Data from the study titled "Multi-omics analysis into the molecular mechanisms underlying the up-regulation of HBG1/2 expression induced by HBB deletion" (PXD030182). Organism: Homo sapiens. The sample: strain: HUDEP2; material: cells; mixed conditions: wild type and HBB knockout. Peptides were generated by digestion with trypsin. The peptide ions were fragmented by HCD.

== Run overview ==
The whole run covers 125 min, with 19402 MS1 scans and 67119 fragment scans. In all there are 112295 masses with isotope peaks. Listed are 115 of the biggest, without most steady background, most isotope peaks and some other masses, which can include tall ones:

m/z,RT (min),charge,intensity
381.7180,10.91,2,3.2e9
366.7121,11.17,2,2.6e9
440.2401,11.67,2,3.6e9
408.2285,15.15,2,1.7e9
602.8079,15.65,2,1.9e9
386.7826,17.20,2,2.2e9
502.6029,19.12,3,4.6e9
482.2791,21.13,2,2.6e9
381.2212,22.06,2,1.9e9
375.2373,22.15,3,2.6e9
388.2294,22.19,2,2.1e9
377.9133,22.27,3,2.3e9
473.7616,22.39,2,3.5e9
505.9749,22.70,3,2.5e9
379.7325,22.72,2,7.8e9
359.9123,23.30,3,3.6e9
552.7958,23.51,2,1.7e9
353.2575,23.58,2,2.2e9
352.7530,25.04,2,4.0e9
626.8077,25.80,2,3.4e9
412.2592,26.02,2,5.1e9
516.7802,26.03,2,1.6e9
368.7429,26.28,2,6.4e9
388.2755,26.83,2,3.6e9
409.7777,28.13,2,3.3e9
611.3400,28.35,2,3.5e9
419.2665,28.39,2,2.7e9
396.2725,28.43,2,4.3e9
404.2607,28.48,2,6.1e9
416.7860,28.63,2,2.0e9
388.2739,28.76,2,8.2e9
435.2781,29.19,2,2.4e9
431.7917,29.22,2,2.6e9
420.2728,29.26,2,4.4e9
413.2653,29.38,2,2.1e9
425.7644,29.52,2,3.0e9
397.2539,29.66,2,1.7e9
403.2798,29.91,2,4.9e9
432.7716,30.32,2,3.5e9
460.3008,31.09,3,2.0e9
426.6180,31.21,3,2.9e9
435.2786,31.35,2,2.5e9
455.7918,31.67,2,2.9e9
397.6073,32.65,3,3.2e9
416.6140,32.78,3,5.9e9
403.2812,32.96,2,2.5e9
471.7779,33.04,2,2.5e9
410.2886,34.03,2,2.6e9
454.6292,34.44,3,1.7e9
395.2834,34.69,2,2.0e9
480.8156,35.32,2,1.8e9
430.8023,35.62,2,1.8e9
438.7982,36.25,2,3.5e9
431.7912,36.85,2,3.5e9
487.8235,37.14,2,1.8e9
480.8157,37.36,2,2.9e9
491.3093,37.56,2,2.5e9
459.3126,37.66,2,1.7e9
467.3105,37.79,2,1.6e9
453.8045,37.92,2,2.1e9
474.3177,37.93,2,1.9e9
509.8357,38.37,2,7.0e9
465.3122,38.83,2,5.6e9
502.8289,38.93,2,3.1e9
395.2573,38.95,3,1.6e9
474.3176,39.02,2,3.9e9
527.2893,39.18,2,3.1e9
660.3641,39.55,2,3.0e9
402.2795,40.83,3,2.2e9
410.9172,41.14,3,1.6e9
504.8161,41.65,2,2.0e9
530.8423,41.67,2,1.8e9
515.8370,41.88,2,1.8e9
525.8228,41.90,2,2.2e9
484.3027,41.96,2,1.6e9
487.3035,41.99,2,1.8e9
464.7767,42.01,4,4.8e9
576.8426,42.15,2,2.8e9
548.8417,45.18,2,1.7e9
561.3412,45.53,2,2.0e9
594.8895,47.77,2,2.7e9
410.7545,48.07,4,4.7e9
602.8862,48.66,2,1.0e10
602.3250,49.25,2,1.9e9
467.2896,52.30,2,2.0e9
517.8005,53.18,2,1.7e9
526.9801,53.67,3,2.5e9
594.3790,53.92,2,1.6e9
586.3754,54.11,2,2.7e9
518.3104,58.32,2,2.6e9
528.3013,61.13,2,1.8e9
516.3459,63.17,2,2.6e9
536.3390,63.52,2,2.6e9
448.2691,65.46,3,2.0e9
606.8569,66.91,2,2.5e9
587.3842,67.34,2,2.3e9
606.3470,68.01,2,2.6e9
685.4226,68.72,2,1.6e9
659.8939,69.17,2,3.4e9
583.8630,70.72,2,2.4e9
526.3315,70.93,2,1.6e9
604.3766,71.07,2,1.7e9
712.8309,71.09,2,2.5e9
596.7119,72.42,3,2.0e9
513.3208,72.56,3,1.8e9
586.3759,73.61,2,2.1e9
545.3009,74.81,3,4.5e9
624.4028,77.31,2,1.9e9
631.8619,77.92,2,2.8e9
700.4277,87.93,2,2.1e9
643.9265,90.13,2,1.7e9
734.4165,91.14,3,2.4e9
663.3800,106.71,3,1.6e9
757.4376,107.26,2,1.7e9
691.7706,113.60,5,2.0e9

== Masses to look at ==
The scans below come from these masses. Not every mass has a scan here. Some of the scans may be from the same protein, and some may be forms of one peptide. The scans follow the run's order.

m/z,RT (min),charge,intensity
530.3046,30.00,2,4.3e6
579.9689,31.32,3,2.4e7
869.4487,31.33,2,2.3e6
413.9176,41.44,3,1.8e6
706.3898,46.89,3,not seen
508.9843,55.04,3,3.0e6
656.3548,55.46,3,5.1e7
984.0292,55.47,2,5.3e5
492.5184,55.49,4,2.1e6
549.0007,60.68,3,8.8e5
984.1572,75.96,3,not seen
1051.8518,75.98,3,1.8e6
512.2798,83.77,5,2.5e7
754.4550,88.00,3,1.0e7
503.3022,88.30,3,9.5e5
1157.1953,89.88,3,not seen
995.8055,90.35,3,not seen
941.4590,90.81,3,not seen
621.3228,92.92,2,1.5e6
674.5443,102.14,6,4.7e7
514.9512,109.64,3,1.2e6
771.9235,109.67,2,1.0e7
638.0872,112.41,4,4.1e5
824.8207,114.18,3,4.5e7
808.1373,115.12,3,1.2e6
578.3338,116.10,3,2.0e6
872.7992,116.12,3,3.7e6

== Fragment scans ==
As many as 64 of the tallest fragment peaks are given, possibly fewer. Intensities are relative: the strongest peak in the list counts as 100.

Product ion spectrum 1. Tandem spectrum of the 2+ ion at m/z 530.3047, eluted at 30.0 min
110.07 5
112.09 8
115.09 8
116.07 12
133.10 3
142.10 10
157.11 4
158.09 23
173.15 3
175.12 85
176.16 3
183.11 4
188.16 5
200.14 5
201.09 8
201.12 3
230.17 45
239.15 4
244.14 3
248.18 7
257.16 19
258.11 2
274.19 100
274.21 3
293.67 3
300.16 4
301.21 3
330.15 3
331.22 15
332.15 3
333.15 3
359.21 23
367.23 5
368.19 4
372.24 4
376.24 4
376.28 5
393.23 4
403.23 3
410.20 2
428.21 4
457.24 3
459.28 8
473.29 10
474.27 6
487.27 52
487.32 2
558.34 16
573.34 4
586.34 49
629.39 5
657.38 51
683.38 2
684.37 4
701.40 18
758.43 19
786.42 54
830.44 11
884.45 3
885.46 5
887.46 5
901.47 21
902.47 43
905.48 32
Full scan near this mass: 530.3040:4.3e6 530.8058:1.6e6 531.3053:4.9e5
Interpreted peaks: 175.12 [y1], 274.19 [y2], 403.23 [y3], 474.27 [y4], 573.34 [y5], 701.40 [y6], 359.21 [b1], 487.27 [b2], 586.34 [b3], 657.38 [b4], 786.42 [b5], 157.11 [y1-H2O], 158.09 [y1-NH3], 257.16 [y2-NH3], 457.24 [y4-NH3], 683.38 [y6-H2O], 684.37 [y6-NH3], 331.22 [a1], 459.28 [a2], 558.34 [a3], 629.39 [a4], 758.43 [a5], 201.09 [int. AE], 300.16 [int. VAE], 428.21 [int. QVAE], 112.09 [R-NH3 immonium], 230.17 [intact tag]
What it could be:
* [TMT6plex]-EQVAEVR (almost certain, 99%)
Source protein: Apolipoprotein E (APOE, P02649)

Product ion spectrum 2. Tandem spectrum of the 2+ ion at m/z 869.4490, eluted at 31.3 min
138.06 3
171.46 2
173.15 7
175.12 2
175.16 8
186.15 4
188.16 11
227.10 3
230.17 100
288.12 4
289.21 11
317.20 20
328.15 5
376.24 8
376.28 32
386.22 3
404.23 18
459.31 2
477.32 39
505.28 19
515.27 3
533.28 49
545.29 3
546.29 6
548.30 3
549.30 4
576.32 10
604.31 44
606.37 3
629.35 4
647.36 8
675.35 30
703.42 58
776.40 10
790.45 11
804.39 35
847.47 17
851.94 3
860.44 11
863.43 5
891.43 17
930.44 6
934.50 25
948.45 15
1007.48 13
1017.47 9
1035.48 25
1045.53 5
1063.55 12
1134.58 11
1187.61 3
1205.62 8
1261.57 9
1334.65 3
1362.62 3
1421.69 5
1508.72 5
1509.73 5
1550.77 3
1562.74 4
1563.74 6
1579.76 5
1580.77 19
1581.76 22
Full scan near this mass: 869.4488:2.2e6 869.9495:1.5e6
Interpreted peaks: 376.28 [y1], 477.32 [y2], 606.37 [y3], 703.42 [y4], 790.45 [y5], 847.47 [y6], 934.50 [y7], 1063.55 [y8], 1134.58 [y9], 1205.62 [y10], 1334.65 [y11], 1421.69 [y12], 317.20 [b1], 404.23 [b2], 533.28 [b3], 604.31 [b4], 675.35 [b5], 804.39 [b6], 891.43 [b7], 948.45 [b8], 1035.48 [b9], 1261.57 [b11], 1362.62 [b12], 459.31 [y2-H2O], 1045.53 [y8-H2O], 1187.61 [y10-H2O], 386.22 [b2-H2O], 515.27 [b3-H2O], 930.44 [b8-H2O], 1017.47 [b9-H2O], 289.21 [a1], 376.24 [a2], 505.28 [a3], 576.32 [a4], 647.36 [a5], 776.40 [a6], 863.43 [a7], 1007.48 [a9], 860.44 [prec-H2O++], 227.10 [int. PE], 288.12 [int. SEA], 328.15 [int. PET], 230.17 [intact tag]
What it could be:
* [TMT6plex]-SSEAAESGSPETK[TMT6plex] (almost certain, 99%)
Source protein: Small ribosomal subunit protein mS22 (MRPS22, P82650)

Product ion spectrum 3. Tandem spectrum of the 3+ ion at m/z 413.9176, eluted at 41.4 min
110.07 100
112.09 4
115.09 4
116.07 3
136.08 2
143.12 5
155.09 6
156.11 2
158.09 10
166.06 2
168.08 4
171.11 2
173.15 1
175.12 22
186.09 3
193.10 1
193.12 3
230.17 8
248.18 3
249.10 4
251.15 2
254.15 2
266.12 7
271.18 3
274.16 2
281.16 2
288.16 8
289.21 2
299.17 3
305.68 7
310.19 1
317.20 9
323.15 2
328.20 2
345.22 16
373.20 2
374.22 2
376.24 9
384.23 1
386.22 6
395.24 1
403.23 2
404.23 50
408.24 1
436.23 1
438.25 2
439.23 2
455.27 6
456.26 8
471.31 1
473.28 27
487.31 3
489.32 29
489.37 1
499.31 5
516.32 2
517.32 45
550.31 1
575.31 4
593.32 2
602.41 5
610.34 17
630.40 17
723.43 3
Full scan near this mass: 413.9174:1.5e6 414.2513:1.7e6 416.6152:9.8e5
Interpreted peaks: 175.12 [y1], 345.22 [y3], 473.28 [y4], 610.34 [y5], 305.68 [y5++], 723.43 [y6], 317.20 [b1], 404.23 [b2], 517.32 [b3], 630.40 [b4], 384.23 [b5++], 158.09 [y1-NH3], 271.18 [y2-NH3], 328.20 [y3-NH3], 455.27 [y4-H2O], 456.26 [y4-NH3], 593.32 [y5-NH3], 386.22 [b2-H2O], 499.31 [b3-H2O], 289.21 [a1], 376.24 [a2], 489.32 [a3], 602.41 [a4], 143.12 [int. GI-CO], 171.11 [int. GI], 186.09 [int. QG], 251.15 [int. IH], 266.12 [int. HQ], 299.17 [int. QGI], 323.15 [int. HQG], 436.23 [int. IHQG], 110.07 [H immonium], 112.09 [R-NH3 immonium], 230.17 [intact tag]
What it could be:
* [TMT6plex]-SSLIHQGIR (almost certain, 99%)
Source protein: Cell division cycle protein 20 homolog (CDC20, Q12834)

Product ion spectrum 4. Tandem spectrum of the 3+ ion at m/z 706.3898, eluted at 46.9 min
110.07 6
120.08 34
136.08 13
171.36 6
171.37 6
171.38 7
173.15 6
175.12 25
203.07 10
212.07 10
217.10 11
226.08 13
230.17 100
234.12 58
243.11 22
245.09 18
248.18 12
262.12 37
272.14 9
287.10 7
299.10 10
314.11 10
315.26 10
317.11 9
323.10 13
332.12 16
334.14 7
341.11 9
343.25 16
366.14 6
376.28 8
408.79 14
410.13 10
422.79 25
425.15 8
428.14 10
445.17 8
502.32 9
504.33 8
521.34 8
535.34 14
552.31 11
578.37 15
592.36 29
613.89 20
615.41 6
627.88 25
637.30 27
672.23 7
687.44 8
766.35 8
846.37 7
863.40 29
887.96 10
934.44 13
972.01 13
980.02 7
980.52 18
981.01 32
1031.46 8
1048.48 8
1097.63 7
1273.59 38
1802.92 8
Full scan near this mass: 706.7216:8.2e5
Interpreted peaks: 175.12 [y1], 637.30 [y5], 766.35 [y6], 863.40 [y7], 934.44 [y8], 1048.48 [y9], 1273.59 [y11], 887.96 [y14++], 343.25 [b1], 422.79 [b4++], 535.34 [b6++], 592.36 [b7++], 627.88 [b8++], 272.14 [y2-NH3], 846.37 [y7-NH3], 1031.46 [y9-NH3], 315.26 [a1], 502.32 [int. SGK[TMT6plex]], 136.08 [Y immonium], 230.17 [intact tag]
What it could be:
* [TMT6plex]-LSGK[TMT6plex]PQNAPEGYQNR (almost certain, 99%)
Source protein: Cell division cycle protein 20 homolog (CDC20, Q12834)

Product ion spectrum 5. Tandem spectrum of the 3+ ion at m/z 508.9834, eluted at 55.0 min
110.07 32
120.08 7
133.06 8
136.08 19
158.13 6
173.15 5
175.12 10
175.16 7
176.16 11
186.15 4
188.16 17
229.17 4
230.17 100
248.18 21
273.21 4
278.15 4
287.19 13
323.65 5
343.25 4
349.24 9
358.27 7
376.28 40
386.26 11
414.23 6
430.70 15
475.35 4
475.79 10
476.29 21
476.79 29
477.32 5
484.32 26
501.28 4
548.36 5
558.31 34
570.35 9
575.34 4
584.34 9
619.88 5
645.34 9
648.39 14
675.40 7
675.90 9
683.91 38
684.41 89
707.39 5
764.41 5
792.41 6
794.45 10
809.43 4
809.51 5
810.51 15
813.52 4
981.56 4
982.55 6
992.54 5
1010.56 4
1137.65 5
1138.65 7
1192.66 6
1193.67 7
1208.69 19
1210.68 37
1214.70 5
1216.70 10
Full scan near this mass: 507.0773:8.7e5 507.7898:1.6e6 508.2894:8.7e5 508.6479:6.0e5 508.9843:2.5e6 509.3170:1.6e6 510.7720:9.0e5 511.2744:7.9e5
Interpreted peaks: 376.28 [y1], 484.32 [y4++], 570.35 [y6++], 619.88 [y7++], 287.19 [b1], 386.26 [b2], 558.31 [b4], 645.34 [b5], 792.41 [b6], 575.34 [b7++], 358.27 [a2], 764.41 [a6], 120.08 [F immonium], 230.17 [intact tag]
What it could be:
* [TMT6plex]-GVGDSFK[TMT6plex]K[TMT6plex] (almost certain, 99%)
Source protein: Hypoxia up-regulated protein 1 (HYOU1, Q9Y4L1)

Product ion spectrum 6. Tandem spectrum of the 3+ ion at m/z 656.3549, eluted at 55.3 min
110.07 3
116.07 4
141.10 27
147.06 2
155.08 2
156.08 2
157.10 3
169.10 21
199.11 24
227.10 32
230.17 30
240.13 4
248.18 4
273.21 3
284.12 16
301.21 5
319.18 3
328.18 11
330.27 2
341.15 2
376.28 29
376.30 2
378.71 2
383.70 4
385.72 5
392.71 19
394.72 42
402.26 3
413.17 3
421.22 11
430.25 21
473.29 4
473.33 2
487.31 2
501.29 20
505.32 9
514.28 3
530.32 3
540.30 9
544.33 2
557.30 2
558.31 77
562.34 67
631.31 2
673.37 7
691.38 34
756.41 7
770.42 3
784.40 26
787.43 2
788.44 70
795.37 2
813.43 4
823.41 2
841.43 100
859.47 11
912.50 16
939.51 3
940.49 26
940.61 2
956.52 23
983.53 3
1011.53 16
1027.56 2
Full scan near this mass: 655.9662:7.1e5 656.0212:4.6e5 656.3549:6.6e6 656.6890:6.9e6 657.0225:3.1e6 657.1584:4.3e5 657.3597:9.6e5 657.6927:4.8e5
Interpreted peaks: 376.28 [y1], 505.32 [y2], 562.34 [y3], 691.38 [y4], 788.44 [y5], 394.72 [y5++], 859.47 [y6], 956.52 [y7], 1027.56 [y8], 514.28 [y8++], 301.21 [b1], 430.25 [b2], 501.29 [b3], 558.31 [b4], 784.40 [b6], 841.43 [b7], 940.49 [b8], 1011.53 [b9], 487.31 [y2-H2O], 544.33 [y3-H2O], 673.37 [y4-H2O], 770.42 [y5-H2O], 385.72 [y5-H2O++], 939.51 [y7-NH3], 540.30 [b4-H2O], 823.41 [b7-H2O], 273.21 [a1], 402.26 [a2], 473.29 [a3], 530.32 [a4], 756.41 [a6], 813.43 [a7], 912.50 [a8], 983.53 [a9], 141.10 [int. AP-CO], 155.08 [int. GP], 157.10 [int. GV], 169.10 [int. AP], 199.11 [int. PE-CO], 227.10 [int. PE], 240.13 [int. APA], 284.12 [int. GPE], 341.15 [int. GPEG], 413.17 [int. PEGE], 230.17 [intact tag]
What it could be:
* [TMT6plex]-AEAGPEGVAPAPEGEK[TMT6plex] (almost certain, 99%)
Source protein: Hypoxia up-regulated protein 1 (HYOU1, Q9Y4L1)

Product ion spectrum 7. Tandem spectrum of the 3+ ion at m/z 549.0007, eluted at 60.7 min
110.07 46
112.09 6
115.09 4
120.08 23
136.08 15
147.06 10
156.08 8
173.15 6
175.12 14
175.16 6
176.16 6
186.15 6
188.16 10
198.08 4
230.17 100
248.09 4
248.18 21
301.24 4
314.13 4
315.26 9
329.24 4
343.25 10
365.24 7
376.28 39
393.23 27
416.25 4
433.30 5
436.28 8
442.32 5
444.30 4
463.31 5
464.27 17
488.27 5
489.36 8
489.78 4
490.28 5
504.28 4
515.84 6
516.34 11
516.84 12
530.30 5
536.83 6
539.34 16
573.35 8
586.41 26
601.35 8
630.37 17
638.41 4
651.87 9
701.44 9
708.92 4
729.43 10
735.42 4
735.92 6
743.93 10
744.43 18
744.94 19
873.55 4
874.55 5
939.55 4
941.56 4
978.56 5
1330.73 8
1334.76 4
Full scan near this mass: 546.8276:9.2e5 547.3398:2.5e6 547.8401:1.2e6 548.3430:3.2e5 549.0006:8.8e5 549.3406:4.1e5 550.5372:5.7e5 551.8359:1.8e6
Interpreted peaks: 376.28 [y1], 489.36 [y2], 586.41 [y3], 536.83 [y7++], 601.35 [y8++], 651.87 [y9++], 343.25 [b1], 444.30 [b2], 573.35 [b3], 630.37 [b4], 729.43 [b5], 530.30 [b7++], 315.26 [a1], 701.44 [a5], 112.09 [R-NH3 immonium], 230.17 [intact tag]
What it could be:
* [+229.1629]-ITEGVC[+71.0371]RPLK[+229.1629] (highly likely, 90%)
Source protein: Conserved oligomeric Golgi complex subunit 6 (COG6, Q9Y2V7)

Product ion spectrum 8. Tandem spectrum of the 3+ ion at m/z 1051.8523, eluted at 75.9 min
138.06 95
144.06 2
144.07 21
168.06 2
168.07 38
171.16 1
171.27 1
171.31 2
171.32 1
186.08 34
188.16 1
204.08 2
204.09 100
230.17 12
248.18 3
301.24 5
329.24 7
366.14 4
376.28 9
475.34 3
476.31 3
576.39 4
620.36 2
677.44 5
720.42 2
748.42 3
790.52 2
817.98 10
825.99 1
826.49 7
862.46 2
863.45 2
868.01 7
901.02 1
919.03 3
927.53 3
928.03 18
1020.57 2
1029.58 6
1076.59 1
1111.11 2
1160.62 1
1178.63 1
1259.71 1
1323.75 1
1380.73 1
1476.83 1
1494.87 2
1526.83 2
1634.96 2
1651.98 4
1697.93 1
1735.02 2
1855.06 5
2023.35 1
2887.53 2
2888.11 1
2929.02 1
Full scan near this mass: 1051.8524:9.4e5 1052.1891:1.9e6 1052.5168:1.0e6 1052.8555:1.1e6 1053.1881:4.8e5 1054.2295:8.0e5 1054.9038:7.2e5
Interpreted peaks: 376.28 [y1], 475.34 [y2], 576.39 [y3], 677.44 [y4], 790.52 [y5], 1323.75 [y10], 329.24 [b1], 476.31 [b2], 620.36 [b4], 748.42 [b5], 862.46 [b6], 1076.59 [b8], 1160.62 [b9-NH3], 301.24 [a1], 720.42 [a5], 138.06 [oxonium HexNAc fragment], 144.07 [oxonium HexNAc fragment], 168.07 [oxonium HexNAc-2H2O], 186.08 [oxonium HexNAc-H2O], 204.09 [oxonium HexNAc], 366.14 [oxonium HexHexNAc], 826.49 [Y0++], 928.03 [Y1++], 1029.58 [Y2++], 1651.98 [Y0], 1855.06 [Y1], 230.17 [intact tag]
What it could be:
* [TMT6plex]-VFGSQN[Glycan:HexNAc5Hex3]LTTVK[TMT6plex] (highly likely, 90%)
Source protein: Hypoxia up-regulated protein 1 (HYOU1, Q9Y4L1)

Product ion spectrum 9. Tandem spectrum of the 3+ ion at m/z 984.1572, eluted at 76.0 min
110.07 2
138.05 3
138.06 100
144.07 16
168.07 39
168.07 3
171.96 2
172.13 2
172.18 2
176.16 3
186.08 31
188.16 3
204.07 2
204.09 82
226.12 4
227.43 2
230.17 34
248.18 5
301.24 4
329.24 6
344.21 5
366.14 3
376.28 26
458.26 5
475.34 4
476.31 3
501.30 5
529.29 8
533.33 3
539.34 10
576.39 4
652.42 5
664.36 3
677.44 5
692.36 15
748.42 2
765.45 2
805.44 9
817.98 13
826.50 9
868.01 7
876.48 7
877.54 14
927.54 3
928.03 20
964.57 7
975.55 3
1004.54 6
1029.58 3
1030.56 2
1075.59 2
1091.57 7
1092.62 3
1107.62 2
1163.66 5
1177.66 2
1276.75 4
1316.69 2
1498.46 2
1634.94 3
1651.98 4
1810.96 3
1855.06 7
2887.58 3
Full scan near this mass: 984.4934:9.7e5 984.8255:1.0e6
Interpreted peaks: 376.28 [y1], 475.34 [y2], 576.39 [y3], 677.44 [y4], 329.24 [b1], 476.31 [b2], 533.33 [b3], 748.42 [b5], 975.55 [b7], 301.24 [a1], 138.06 [oxonium HexNAc fragment], 144.07 [oxonium HexNAc fragment], 168.07 [oxonium HexNAc-2H2O], 186.08 [oxonium HexNAc-H2O], 204.09 [oxonium HexNAc], 366.14 [oxonium HexHexNAc], 826.50 [Y0++], 928.03 [Y1++], 1029.58 [Y2++], 1651.98 [Y0], 1855.06 [Y1], 230.17 [intact tag]
What it could be:
* [TMT6plex]-VFGSQN[Glycan:HexNAc4Hex3]LTTVK[TMT6plex] (highly likely, 90%)
Source protein: Hypoxia up-regulated protein 1 (HYOU1, Q9Y4L1)

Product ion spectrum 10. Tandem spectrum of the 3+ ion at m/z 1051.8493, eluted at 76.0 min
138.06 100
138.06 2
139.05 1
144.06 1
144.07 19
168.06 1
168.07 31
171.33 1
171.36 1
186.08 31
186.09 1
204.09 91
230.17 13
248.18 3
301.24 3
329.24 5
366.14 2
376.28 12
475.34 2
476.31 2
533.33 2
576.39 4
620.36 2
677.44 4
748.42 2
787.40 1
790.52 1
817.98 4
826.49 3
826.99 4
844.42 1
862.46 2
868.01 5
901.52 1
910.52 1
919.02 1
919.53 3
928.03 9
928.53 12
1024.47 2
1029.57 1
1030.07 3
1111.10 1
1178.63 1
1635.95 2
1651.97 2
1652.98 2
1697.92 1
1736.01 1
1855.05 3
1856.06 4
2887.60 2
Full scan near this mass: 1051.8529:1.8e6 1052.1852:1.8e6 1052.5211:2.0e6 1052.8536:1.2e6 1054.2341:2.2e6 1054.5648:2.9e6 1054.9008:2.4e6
Interpreted peaks: 376.28 [y1], 475.34 [y2], 576.39 [y3], 677.44 [y4], 790.52 [y5], 329.24 [b1], 476.31 [b2], 533.33 [b3], 620.36 [b4], 748.42 [b5], 862.46 [b6], 301.24 [a1], 138.06 [oxonium HexNAc fragment], 144.07 [oxonium HexNAc fragment], 168.07 [oxonium HexNAc-2H2O], 186.08 [oxonium HexNAc-H2O], 204.09 [oxonium HexNAc], 366.14 [oxonium HexHexNAc], 826.49 [Y0++], 928.03 [Y1++], 1029.57 [Y2++], 1651.97 [Y0], 1855.05 [Y1], 230.17 [intact tag], 826.99 [Y0++ M+1], 928.53 [Y1++ M+1], 1030.07 [Y2++ M+1], 1652.98 [Y0 M+1], 1856.06 [Y1 M+1]
What it could be:
* [TMT6plex]-VFGSQN[Glycan:HexNAc5Hex3]LTTVK[TMT6plex] (highly likely, 90%)
Source protein: Hypoxia up-regulated protein 1 (HYOU1, Q9Y4L1)

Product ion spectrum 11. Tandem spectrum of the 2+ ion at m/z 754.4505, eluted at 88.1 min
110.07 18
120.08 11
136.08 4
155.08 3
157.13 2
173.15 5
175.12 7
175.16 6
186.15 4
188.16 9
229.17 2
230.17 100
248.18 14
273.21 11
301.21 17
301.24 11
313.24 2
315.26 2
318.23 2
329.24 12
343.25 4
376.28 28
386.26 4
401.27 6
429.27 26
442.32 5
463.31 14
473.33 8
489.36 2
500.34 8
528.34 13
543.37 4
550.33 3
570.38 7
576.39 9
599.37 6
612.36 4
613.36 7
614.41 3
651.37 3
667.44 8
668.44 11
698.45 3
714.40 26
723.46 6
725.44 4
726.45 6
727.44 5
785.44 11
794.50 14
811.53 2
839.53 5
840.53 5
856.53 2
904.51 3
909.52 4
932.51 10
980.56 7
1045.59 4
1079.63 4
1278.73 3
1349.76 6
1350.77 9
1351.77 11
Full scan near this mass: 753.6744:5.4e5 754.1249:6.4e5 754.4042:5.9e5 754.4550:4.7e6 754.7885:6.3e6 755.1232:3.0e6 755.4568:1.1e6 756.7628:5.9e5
Interpreted peaks: 376.28 [y1], 463.31 [y2], 576.39 [y3], 723.46 [y4], 794.50 [y5], 909.52 [y6], 980.56 [y7], 1079.63 [y8], 301.21 [b1], 429.27 [b2], 528.34 [b3], 599.37 [b4], 714.40 [b5], 785.44 [b6], 932.51 [b7], 1045.59 [b8], 273.21 [a1], 401.27 [a2], 500.34 [a3], 904.51 [a7], 120.08 [F immonium], 230.17 [intact tag]
What it could be:
* [TMT6plex]-AQVADAFLSK[TMT6plex] (almost certain, 99%)
Source protein: Conserved oligomeric Golgi complex subunit 6 (COG6, Q9Y2V7)

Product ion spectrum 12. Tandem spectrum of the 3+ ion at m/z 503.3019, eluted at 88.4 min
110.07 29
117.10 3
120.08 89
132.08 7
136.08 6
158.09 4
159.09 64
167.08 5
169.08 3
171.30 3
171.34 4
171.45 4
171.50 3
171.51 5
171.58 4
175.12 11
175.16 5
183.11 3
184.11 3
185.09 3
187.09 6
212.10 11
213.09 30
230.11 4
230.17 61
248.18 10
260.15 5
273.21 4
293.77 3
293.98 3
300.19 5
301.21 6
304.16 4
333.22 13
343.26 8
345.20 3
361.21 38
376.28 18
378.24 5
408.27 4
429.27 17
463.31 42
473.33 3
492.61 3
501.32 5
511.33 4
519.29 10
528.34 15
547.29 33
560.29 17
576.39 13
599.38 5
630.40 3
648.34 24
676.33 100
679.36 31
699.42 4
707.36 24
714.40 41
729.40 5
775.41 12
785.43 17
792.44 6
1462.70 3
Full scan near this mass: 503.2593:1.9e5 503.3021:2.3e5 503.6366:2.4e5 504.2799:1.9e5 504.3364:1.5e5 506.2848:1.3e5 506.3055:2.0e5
The same neutral mass as scan 11, at another charge and at about the same time. Recurring here: that scan's b2, b3, b4, b5, b6, y1, y2 and y3.
Interpreted peaks: 376.28 [y1], 463.31 [y2], 576.39 [y3], 301.21 [b1], 429.27 [b2], 528.34 [b3], 599.38 [b4], 714.40 [b5], 785.43 [b6], 273.21 [a1], 120.08 [F immonium], 230.17 [intact tag]
What it could be:
* [TMT6plex]-AQVADAFLSK[TMT6plex] (almost certain, 99%)
Source protein: Conserved oligomeric Golgi complex subunit 6 (COG6, Q9Y2V7)

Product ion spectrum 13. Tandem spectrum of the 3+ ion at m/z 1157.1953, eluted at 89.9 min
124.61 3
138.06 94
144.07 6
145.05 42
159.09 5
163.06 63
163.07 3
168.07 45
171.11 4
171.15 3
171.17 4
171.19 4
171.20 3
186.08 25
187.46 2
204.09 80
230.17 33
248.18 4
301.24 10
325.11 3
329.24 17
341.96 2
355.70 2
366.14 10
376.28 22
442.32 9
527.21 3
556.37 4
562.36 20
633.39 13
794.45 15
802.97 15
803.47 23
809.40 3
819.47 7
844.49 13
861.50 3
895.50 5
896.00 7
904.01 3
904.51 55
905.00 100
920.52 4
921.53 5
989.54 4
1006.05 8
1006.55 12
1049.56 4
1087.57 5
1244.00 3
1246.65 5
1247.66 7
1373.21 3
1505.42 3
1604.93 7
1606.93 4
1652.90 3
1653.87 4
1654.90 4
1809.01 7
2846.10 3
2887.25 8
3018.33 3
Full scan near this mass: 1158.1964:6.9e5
Interpreted peaks: 376.28 [y1], 562.36 [y2], 633.39 [y3], 819.47 [y4], 920.52 [y5], 1049.56 [y6], 329.24 [b1], 442.32 [b2], 556.37 [b3], 301.24 [a1], 138.06 [oxonium HexNAc fragment], 144.07 [oxonium HexNAc fragment], 168.07 [oxonium HexNAc-2H2O], 186.08 [oxonium HexNAc-H2O], 204.09 [oxonium HexNAc], 366.14 [oxonium HexHexNAc], 802.97 [Y0++], 904.51 [Y1++], 1006.05 [Y2++], 1604.93 [Y0], 159.09 [W immonium], 230.17 [intact tag], 803.47 [Y0++ M+1], 905.00 [Y1++ M+1], 1006.55 [Y2++ M+1]
What it could be:
* [TMT6plex]-VIN[Glycan:HexNAc2Hex9]ETWAWK[TMT6plex] (highly likely, 90%)
Source protein: Hypoxia up-regulated protein 1 (HYOU1, Q9Y4L1)

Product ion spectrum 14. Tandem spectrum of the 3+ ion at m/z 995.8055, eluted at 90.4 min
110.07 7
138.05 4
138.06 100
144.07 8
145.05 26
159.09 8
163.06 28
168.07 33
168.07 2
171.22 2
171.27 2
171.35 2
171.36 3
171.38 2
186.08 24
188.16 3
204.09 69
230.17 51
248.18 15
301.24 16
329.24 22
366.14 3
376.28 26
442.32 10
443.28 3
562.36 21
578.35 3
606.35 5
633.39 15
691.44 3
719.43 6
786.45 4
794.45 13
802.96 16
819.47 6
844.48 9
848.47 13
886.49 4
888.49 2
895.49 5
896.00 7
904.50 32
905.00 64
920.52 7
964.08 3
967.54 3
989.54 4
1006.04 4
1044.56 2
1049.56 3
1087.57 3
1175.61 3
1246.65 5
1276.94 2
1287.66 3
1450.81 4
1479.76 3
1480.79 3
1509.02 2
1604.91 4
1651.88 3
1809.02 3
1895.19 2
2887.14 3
Interpreted peaks: 376.28 [y1], 562.36 [y2], 633.39 [y3], 819.47 [y4], 920.52 [y5], 1049.56 [y6], 329.24 [b1], 442.32 [b2], 786.45 [b5], 301.24 [a1], 138.06 [oxonium HexNAc fragment], 144.07 [oxonium HexNAc fragment], 168.07 [oxonium HexNAc-2H2O], 186.08 [oxonium HexNAc-H2O], 204.09 [oxonium HexNAc], 366.14 [oxonium HexHexNAc], 802.96 [Y0++], 904.50 [Y1++], 1006.04 [Y2++], 1604.91 [Y0], 159.09 [W immonium], 230.17 [intact tag], 905.00 [Y1++ M+1]
What it could be:
* [TMT6plex]-VIN[Glycan:HexNAc2Hex6]ETWAWK[TMT6plex] isolated at M+2 (highly likely, 90%)
Source protein: Hypoxia up-regulated protein 1 (HYOU1, Q9Y4L1)

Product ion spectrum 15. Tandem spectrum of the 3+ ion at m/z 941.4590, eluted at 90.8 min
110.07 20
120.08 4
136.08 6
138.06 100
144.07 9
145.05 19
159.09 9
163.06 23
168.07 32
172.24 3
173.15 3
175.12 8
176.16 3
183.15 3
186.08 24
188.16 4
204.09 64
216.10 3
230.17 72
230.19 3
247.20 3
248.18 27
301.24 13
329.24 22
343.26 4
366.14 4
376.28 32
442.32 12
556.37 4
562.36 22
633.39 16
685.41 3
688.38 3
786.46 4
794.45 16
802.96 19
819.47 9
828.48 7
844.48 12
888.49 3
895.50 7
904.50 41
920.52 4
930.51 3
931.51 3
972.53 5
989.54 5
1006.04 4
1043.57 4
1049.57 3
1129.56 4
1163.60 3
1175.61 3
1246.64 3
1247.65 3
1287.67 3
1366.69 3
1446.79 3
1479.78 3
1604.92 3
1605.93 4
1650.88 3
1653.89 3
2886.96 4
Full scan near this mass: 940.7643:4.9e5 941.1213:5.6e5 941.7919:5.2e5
Interpreted peaks: 376.28 [y1], 562.36 [y2], 633.39 [y3], 819.47 [y4], 920.52 [y5], 1049.57 [y6], 329.24 [b1], 442.32 [b2], 556.37 [b3], 685.41 [b4], 786.46 [b5], 1043.57 [b7], 301.24 [a1], 138.06 [oxonium HexNAc fragment], 144.07 [oxonium HexNAc fragment], 168.07 [oxonium HexNAc-2H2O], 186.08 [oxonium HexNAc-H2O], 204.09 [oxonium HexNAc], 366.14 [oxonium HexHexNAc], 802.96 [Y0++], 904.50 [Y1++], 1006.04 [Y2++], 1604.92 [Y0], 159.09 [W immonium], 230.17 [intact tag], 1605.93 [Y0 M+1]
What it could be:
* [TMT6plex]-VIN[Glycan:HexNAc2Hex5]ETWAWK[TMT6plex] isolated at M+1 (highly likely, 90%)
Source protein: Hypoxia up-regulated protein 1 (HYOU1, Q9Y4L1)

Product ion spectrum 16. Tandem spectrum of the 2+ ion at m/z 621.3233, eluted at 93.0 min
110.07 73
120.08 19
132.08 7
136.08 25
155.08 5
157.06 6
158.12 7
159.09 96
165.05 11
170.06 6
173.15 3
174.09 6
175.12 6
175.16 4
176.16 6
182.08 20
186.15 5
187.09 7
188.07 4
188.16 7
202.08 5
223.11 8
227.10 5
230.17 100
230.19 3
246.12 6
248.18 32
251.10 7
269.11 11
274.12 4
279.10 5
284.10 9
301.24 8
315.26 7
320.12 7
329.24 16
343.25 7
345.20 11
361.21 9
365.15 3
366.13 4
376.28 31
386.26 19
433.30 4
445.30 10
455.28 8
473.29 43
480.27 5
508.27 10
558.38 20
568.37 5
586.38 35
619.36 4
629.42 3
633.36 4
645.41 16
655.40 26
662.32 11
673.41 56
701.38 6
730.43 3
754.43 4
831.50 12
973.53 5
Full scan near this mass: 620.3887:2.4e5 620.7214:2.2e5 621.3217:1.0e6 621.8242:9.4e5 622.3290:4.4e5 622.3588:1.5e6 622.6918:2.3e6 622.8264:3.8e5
Interpreted peaks: 182.08 [y1], 269.11 [y2], 329.24 [b1], 386.26 [b2], 473.29 [b3], 586.38 [b4], 673.41 [b5], 973.53 [b7], 251.10 [y2-H2O], 365.15 [y3-H2O], 366.13 [y3-NH3], 455.28 [b3-H2O], 568.37 [b4-H2O], 655.40 [b5-H2O], 301.24 [a1], 445.30 [a3], 558.38 [a4], 645.41 [a5], 174.09 [int. NS-CO], 202.08 [int. NS], 246.12 [int. SW-CO], 274.12 [int. SW], 136.08 [Y immonium], 159.09 [W immonium], 230.17 [intact tag]
What it could be:
* [TMT6plex]-VGSLSWNSY (almost certain, 99%)
Source protein: Cell division cycle protein 20 homolog (CDC20, Q12834)

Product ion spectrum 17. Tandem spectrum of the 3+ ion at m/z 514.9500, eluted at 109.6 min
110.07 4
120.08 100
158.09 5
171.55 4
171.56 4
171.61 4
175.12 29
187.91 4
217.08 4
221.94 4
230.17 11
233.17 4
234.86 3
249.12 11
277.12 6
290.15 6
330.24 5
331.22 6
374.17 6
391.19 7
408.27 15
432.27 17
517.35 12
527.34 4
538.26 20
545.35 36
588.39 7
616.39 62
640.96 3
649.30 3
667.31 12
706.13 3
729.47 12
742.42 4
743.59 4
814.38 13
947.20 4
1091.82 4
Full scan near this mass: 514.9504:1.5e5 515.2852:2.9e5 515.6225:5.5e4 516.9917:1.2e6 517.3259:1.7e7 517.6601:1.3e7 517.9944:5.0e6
Interpreted peaks: 175.12 [y1], 290.15 [y2], 391.19 [y3], 538.26 [y4], 667.31 [y5], 814.38 [y6], 331.22 [b1], 432.27 [b2], 545.35 [b3], 616.39 [b4], 729.47 [b5], 158.09 [y1-NH3], 374.17 [y3-NH3], 649.30 [y5-H2O], 527.34 [b3-H2O], 517.35 [a3], 588.39 [a4], 217.08 [int. TD], 249.12 [int. FT], 277.12 [int. FE], 120.08 [F immonium], 230.17 [intact tag]
What it could be:
* [TMT6plex]-TTLALFEFTDR (almost certain, 99%)
Source protein: Conserved oligomeric Golgi complex subunit 6 (COG6, Q9Y2V7)

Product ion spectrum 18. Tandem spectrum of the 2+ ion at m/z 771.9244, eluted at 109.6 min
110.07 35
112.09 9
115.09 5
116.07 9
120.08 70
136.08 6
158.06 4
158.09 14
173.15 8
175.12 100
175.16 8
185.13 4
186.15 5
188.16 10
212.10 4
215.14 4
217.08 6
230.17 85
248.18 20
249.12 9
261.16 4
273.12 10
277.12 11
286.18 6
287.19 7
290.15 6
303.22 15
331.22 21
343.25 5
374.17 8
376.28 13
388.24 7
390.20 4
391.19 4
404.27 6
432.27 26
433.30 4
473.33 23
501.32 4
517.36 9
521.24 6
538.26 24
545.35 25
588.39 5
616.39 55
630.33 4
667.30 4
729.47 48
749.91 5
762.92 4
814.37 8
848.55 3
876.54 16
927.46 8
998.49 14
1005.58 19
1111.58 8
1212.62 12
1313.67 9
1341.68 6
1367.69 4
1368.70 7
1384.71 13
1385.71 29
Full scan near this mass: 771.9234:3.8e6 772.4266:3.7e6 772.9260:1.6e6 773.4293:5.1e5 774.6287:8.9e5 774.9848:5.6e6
Same neutral mass as scan 17, at another charge and at about the same time. Recurring here: that scan's b4, b5, y1, y2, y3, y4, y5 and y6.
Interpreted peaks: 175.12 [y1], 290.15 [y2], 391.19 [y3], 538.26 [y4], 667.30 [y5], 814.37 [y6], 927.46 [y7], 998.49 [y8], 1111.58 [y9], 1212.62 [y10], 331.22 [b1], 432.27 [b2], 545.35 [b3], 616.39 [b4], 729.47 [b5], 876.54 [b6], 1005.58 [b7], 158.09 [y1-NH3], 273.12 [y2-NH3], 374.17 [y3-NH3], 521.24 [y4-NH3], 303.22 [a1], 404.27 [a2], 517.36 [a3], 588.39 [a4], 848.55 [a6], 762.92 [prec-H2O++], 185.13 [int. LA], 215.14 [int. TL], 217.08 [int. TD], 249.12 [int. FT], 261.16 [int. LF], 277.12 [int. FE], 286.18 [int. TLA], 390.20 [int. LFE], 112.09 [R-NH3 immonium], 120.08 [F immonium], 230.17 [intact tag]
What it could be:
* [TMT6plex]-TTLALFEFTDR (almost certain, 99%)
Source protein: Conserved oligomeric Golgi complex subunit 6 (COG6, Q9Y2V7)

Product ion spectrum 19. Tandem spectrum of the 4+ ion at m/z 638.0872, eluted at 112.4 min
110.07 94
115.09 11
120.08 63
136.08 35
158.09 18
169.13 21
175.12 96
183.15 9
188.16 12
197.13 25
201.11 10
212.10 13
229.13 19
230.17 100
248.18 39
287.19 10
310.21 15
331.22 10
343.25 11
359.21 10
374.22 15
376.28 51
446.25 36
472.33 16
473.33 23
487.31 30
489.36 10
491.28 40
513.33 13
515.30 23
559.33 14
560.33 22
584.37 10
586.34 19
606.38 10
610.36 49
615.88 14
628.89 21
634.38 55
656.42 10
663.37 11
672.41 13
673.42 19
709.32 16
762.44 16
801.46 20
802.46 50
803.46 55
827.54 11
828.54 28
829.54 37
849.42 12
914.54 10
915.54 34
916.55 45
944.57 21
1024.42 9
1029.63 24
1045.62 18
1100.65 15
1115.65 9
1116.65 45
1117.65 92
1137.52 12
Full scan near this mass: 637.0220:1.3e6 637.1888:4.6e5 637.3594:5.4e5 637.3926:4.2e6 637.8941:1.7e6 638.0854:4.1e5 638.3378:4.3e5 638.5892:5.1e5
Interpreted peaks: 175.12 [y1], 709.32 [y5], 1024.42 [y8], 1137.52 [y9], 287.19 [b1], 374.22 [b2], 487.31 [b3], 634.38 [b4], 158.09 [y1-NH3], 606.38 [a4], 310.21 [int. PVL], 110.07 [H immonium], 120.08 [F immonium], 230.17 [intact tag]
What it could be:
* [TMT6plex]-GSLFPMAAPVLVIEADHHMER (highly likely, 90%)
Source protein: Thymidine kinase 2, mitochondrial (TK2, O00142)

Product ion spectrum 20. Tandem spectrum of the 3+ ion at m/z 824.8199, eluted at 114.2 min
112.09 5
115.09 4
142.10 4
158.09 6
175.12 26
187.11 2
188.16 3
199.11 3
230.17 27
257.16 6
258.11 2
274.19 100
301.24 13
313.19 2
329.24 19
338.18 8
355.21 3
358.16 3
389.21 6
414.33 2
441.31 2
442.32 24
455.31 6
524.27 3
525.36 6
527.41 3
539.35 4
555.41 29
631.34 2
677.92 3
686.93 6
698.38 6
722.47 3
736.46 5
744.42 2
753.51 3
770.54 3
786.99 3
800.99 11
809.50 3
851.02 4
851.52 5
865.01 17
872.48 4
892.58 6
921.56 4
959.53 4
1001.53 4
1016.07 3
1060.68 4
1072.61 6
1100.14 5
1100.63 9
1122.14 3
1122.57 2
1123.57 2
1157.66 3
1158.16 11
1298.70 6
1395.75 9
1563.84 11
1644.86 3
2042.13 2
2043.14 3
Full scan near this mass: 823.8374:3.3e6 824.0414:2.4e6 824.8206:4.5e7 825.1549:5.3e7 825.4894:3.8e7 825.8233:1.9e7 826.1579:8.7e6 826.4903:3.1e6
Interpreted peaks: 175.12 [y1], 274.19 [y2], 389.21 [y3], 631.34 [y5], 744.42 [y6], 872.48 [y7], 1001.53 [y8], 1298.70 [y11], 1395.75 [y12], 698.38 [y12++], 1563.84 [y14], 959.53 [y17++], 1016.07 [y18++], 1072.61 [y19++], 329.24 [b1], 442.32 [b2], 555.41 [b3], 753.51 [b5], 455.31 [b6++], 539.35 [b8++], 686.93 [b11++], 736.46 [b12++], 800.99 [b13++], 865.01 [b14++], 921.56 [b15++], 1100.14 [b18++], 158.09 [y1-NH3], 257.16 [y2-NH3], 892.58 [b6-NH3], 1060.68 [b8-NH3], 677.92 [b11-H2O++], 301.24 [a1], 414.33 [a2], 527.41 [a3], 199.11 [int. PT], 258.11 [int. EQ], 355.21 [int. PTR], 358.16 [int. LED], 524.27 [int. PPTVE], 112.09 [R-NH3 immonium], 230.17 [intact tag], 1100.63 [b18++ M+1]
What it could be:
* [TMT6plex]-VLLPTRPAPPTVEQILEDVR (almost certain, 99%)
Source protein: UPF0449 protein C19orf25 (C19orf25, Q9UFG5)

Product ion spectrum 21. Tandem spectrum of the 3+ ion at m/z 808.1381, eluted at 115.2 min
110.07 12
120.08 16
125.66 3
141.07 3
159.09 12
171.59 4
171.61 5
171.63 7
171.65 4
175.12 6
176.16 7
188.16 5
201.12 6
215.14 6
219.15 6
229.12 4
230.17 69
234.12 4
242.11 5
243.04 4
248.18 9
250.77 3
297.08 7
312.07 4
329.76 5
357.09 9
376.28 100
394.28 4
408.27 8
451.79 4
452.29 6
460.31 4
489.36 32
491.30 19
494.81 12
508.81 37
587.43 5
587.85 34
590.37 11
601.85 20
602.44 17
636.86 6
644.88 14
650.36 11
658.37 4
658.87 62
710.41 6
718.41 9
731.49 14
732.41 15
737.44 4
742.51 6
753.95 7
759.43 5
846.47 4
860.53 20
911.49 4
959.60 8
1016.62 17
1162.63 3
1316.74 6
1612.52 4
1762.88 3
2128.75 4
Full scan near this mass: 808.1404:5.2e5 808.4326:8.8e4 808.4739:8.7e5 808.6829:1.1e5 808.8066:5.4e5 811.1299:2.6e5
Interpreted peaks: 376.28 [y1], 489.36 [y2], 602.44 [y3], 731.49 [y4], 860.53 [y5], 959.60 [y6], 587.43 [b1], 408.27 [b3++], 451.79 [b4++], 1016.62 [b5], 508.81 [b5++], 601.85 [b6++], 1316.74 [b7], 658.87 [b7++], 732.41 [b8++], 650.36 [b7-NH3++], 201.12 [int. VE-CO], 229.12 [int. VE], 120.08 [F immonium], 159.09 [W immonium], 230.17 [intact tag]
What it could be:
* [TMT6plex]-K[TMT6plex]VESNWNFVEELLK[TMT6plex] (almost certain, 99%)
Source protein: Protein MMS22-like (MMS22L, Q6ZRQ5)

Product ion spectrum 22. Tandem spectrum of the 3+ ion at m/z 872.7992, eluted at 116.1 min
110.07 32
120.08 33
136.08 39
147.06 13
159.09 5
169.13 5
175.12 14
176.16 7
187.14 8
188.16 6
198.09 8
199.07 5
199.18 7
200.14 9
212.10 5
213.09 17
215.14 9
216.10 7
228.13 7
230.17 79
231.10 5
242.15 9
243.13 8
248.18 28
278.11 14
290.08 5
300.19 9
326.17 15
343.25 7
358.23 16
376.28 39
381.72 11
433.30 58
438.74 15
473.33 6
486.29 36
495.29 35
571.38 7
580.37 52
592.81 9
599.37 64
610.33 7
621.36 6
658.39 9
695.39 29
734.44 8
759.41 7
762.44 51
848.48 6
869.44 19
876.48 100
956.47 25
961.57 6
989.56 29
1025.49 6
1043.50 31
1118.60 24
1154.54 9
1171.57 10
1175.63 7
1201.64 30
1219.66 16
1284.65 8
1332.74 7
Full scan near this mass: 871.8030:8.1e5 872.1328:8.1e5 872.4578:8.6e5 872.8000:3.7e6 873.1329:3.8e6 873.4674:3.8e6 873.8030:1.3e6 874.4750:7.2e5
Interpreted peaks: 376.28 [y1], 433.30 [y2], 580.37 [y3], 695.39 [y4], 869.44 [y5], 956.47 [y6], 1043.50 [y7], 1171.57 [y8], 1284.65 [y9], 358.23 [b1], 486.29 [b2], 599.37 [b3], 762.44 [b4], 876.48 [b5], 989.56 [b6], 1118.60 [b7], 1219.66 [b8], 1332.74 [b9], 1025.49 [y7-H2O], 1154.54 [y8-NH3], 1201.64 [b8-H2O], 571.38 [a3], 734.44 [a4], 848.48 [a5], 961.57 [a6], 187.14 [int. TL-CO], 198.09 [int. QS-H2O], 200.14 [int. NL-CO], 213.09 [int. ET-H2O], 215.14 [int. TL], 216.10 [int. QS], 228.13 [int. NL], 231.10 [int. ET], 242.15 [int. QL], 243.13 [int. LE], 278.11 [int. YN], 290.08 [int. C[+71.0371]D], 120.08 [F immonium], 136.08 [Y immonium], 230.17 [intact tag]
What it could be:
* [+229.1629]-QQLYNLETLLQSSC[+71.0371]DFGK[+229.1629] (highly likely, 90%)
Source protein: Protein MMS22-like (MMS22L, Q6ZRQ5)

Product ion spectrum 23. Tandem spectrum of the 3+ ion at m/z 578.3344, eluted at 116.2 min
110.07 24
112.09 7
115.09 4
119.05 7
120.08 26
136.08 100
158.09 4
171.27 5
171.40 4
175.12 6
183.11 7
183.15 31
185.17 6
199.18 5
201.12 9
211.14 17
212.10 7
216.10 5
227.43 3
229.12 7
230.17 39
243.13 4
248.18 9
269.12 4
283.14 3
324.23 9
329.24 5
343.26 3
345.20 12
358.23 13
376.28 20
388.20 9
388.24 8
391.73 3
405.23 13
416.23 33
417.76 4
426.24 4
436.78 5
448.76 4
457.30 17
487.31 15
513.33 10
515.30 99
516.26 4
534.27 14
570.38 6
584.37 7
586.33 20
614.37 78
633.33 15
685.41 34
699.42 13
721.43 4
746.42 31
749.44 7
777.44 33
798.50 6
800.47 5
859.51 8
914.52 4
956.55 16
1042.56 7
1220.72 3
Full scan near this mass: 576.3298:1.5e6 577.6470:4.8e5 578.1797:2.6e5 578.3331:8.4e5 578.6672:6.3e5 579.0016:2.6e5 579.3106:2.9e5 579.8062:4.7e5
Interpreted peaks: 175.12 [y1], 405.23 [y3], 534.27 [y4], 633.33 [y5], 746.42 [y6], 859.51 [y7], 956.55 [y8], 345.20 [b1], 416.23 [b2], 515.30 [b3], 614.37 [b4], 777.44 [b5], 158.09 [y1-NH3], 388.20 [y3-NH3], 516.26 [y4-H2O], 388.24 [a2], 487.31 [a3], 749.44 [a5], 183.15 [int. PI-CO], 201.12 [int. VE-CO], 211.14 [int. PI], 229.12 [int. VE], 324.23 [int. PIL], 112.09 [R-NH3 immonium], 120.08 [F immonium], 136.08 [Y immonium], 230.17 [intact tag]
What it could be:
* [TMT6plex]-DAVVYPILVEFT[Dehydrated]R (highly likely, 90%)
Source protein: Hypoxia up-regulated protein 1 (HYOU1, Q9Y4L1)

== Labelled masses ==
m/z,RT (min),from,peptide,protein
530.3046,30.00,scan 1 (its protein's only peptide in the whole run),[TMT6plex]-EQVAEVR,APOE (rests on one peptide)
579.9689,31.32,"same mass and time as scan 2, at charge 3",[TMT6plex]-SSEAAESGSPETK[TMT6plex],MRPS22
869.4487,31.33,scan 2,[TMT6plex]-SSEAAESGSPETK[TMT6plex],MRPS22
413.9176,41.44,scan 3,[TMT6plex]-SSLIHQGIR,CDC20
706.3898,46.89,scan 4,[TMT6plex]-LSGK[TMT6plex]PQNAPEGYQNR,CDC20
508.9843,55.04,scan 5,[TMT6plex]-GVGDSFK[TMT6plex]K[TMT6plex],HYOU1
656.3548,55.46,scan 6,[TMT6plex]-AEAGPEGVAPAPEGEK[TMT6plex],HYOU1
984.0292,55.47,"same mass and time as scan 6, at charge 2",[TMT6plex]-AEAGPEGVAPAPEGEK[TMT6plex],HYOU1
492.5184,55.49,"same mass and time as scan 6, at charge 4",[TMT6plex]-AEAGPEGVAPAPEGEK[TMT6plex],HYOU1
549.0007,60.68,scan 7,[+229.1629]-ITEGVC[+71.0371]RPLK[+229.1629],COG6
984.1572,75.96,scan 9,[TMT6plex]-VFGSQN[Glycan:HexNAc4Hex3]LTTVK[TMT6plex],HYOU1
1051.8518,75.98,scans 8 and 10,[TMT6plex]-VFGSQN[Glycan:HexNAc5Hex3]LTTVK[TMT6plex],HYOU1
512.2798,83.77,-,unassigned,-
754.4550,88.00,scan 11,[TMT6plex]-AQVADAFLSK[TMT6plex],COG6
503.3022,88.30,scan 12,[TMT6plex]-AQVADAFLSK[TMT6plex],COG6
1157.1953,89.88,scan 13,[TMT6plex]-VIN[Glycan:HexNAc2Hex9]ETWAWK[TMT6plex],HYOU1
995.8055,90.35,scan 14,[TMT6plex]-VIN[Glycan:HexNAc2Hex6]ETWAWK[TMT6plex] isolated at M+2,HYOU1
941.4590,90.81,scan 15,[TMT6plex]-VIN[Glycan:HexNAc2Hex5]ETWAWK[TMT6plex] isolated at M+1,HYOU1
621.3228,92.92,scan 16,[TMT6plex]-VGSLSWNSY,CDC20
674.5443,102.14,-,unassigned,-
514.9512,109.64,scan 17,[TMT6plex]-TTLALFEFTDR,COG6
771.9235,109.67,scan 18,[TMT6plex]-TTLALFEFTDR,COG6
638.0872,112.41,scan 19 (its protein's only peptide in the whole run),[TMT6plex]-GSLFPMAAPVLVIEADHHMER,TK2 (rests on one peptide)
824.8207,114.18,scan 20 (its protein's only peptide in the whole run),[TMT6plex]-VLLPTRPAPPTVEQILEDVR,C19orf25 (rests on one peptide)
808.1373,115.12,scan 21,[TMT6plex]-K[TMT6plex]VESNWNFVEELLK[TMT6plex],MMS22L
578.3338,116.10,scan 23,[TMT6plex]-DAVVYPILVEFT[Dehydrated]R,HYOU1
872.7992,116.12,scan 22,[+229.1629]-QQLYNLETLLQSSC[+71.0371]DFGK[+229.1629],MMS22L

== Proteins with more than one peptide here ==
- Scans 3, 4 and 16: 3 peptides of Cell division cycle protein 20 homolog (CDC20, Q12834). These scans cover residues 133-147, 271-279 and 491-499 of its 499 residues.
- Scans 5, 6, 8, 9, 10, 13, 14, 15 and 23: 5 peptides of Hypoxia up-regulated protein 1 (HYOU1, Q9Y4L1). These scans cover residues 439-451, 510-520, 523-530, 670-685 and 860-868 of its 999 residues.
- Scans 7, 11, 12, 17 and 18: 3 peptides of Conserved oligomeric Golgi complex subunit 6 (COG6, Q9Y2V7). These scans cover residues 150-159, 349-358 and 510-520 of its 657 residues.
- Scans 21 and 22: 2 peptides of Protein MMS22-like (MMS22L, Q6ZRQ5). These scans cover residues 98-115 and 375-388 of its 1243 residues.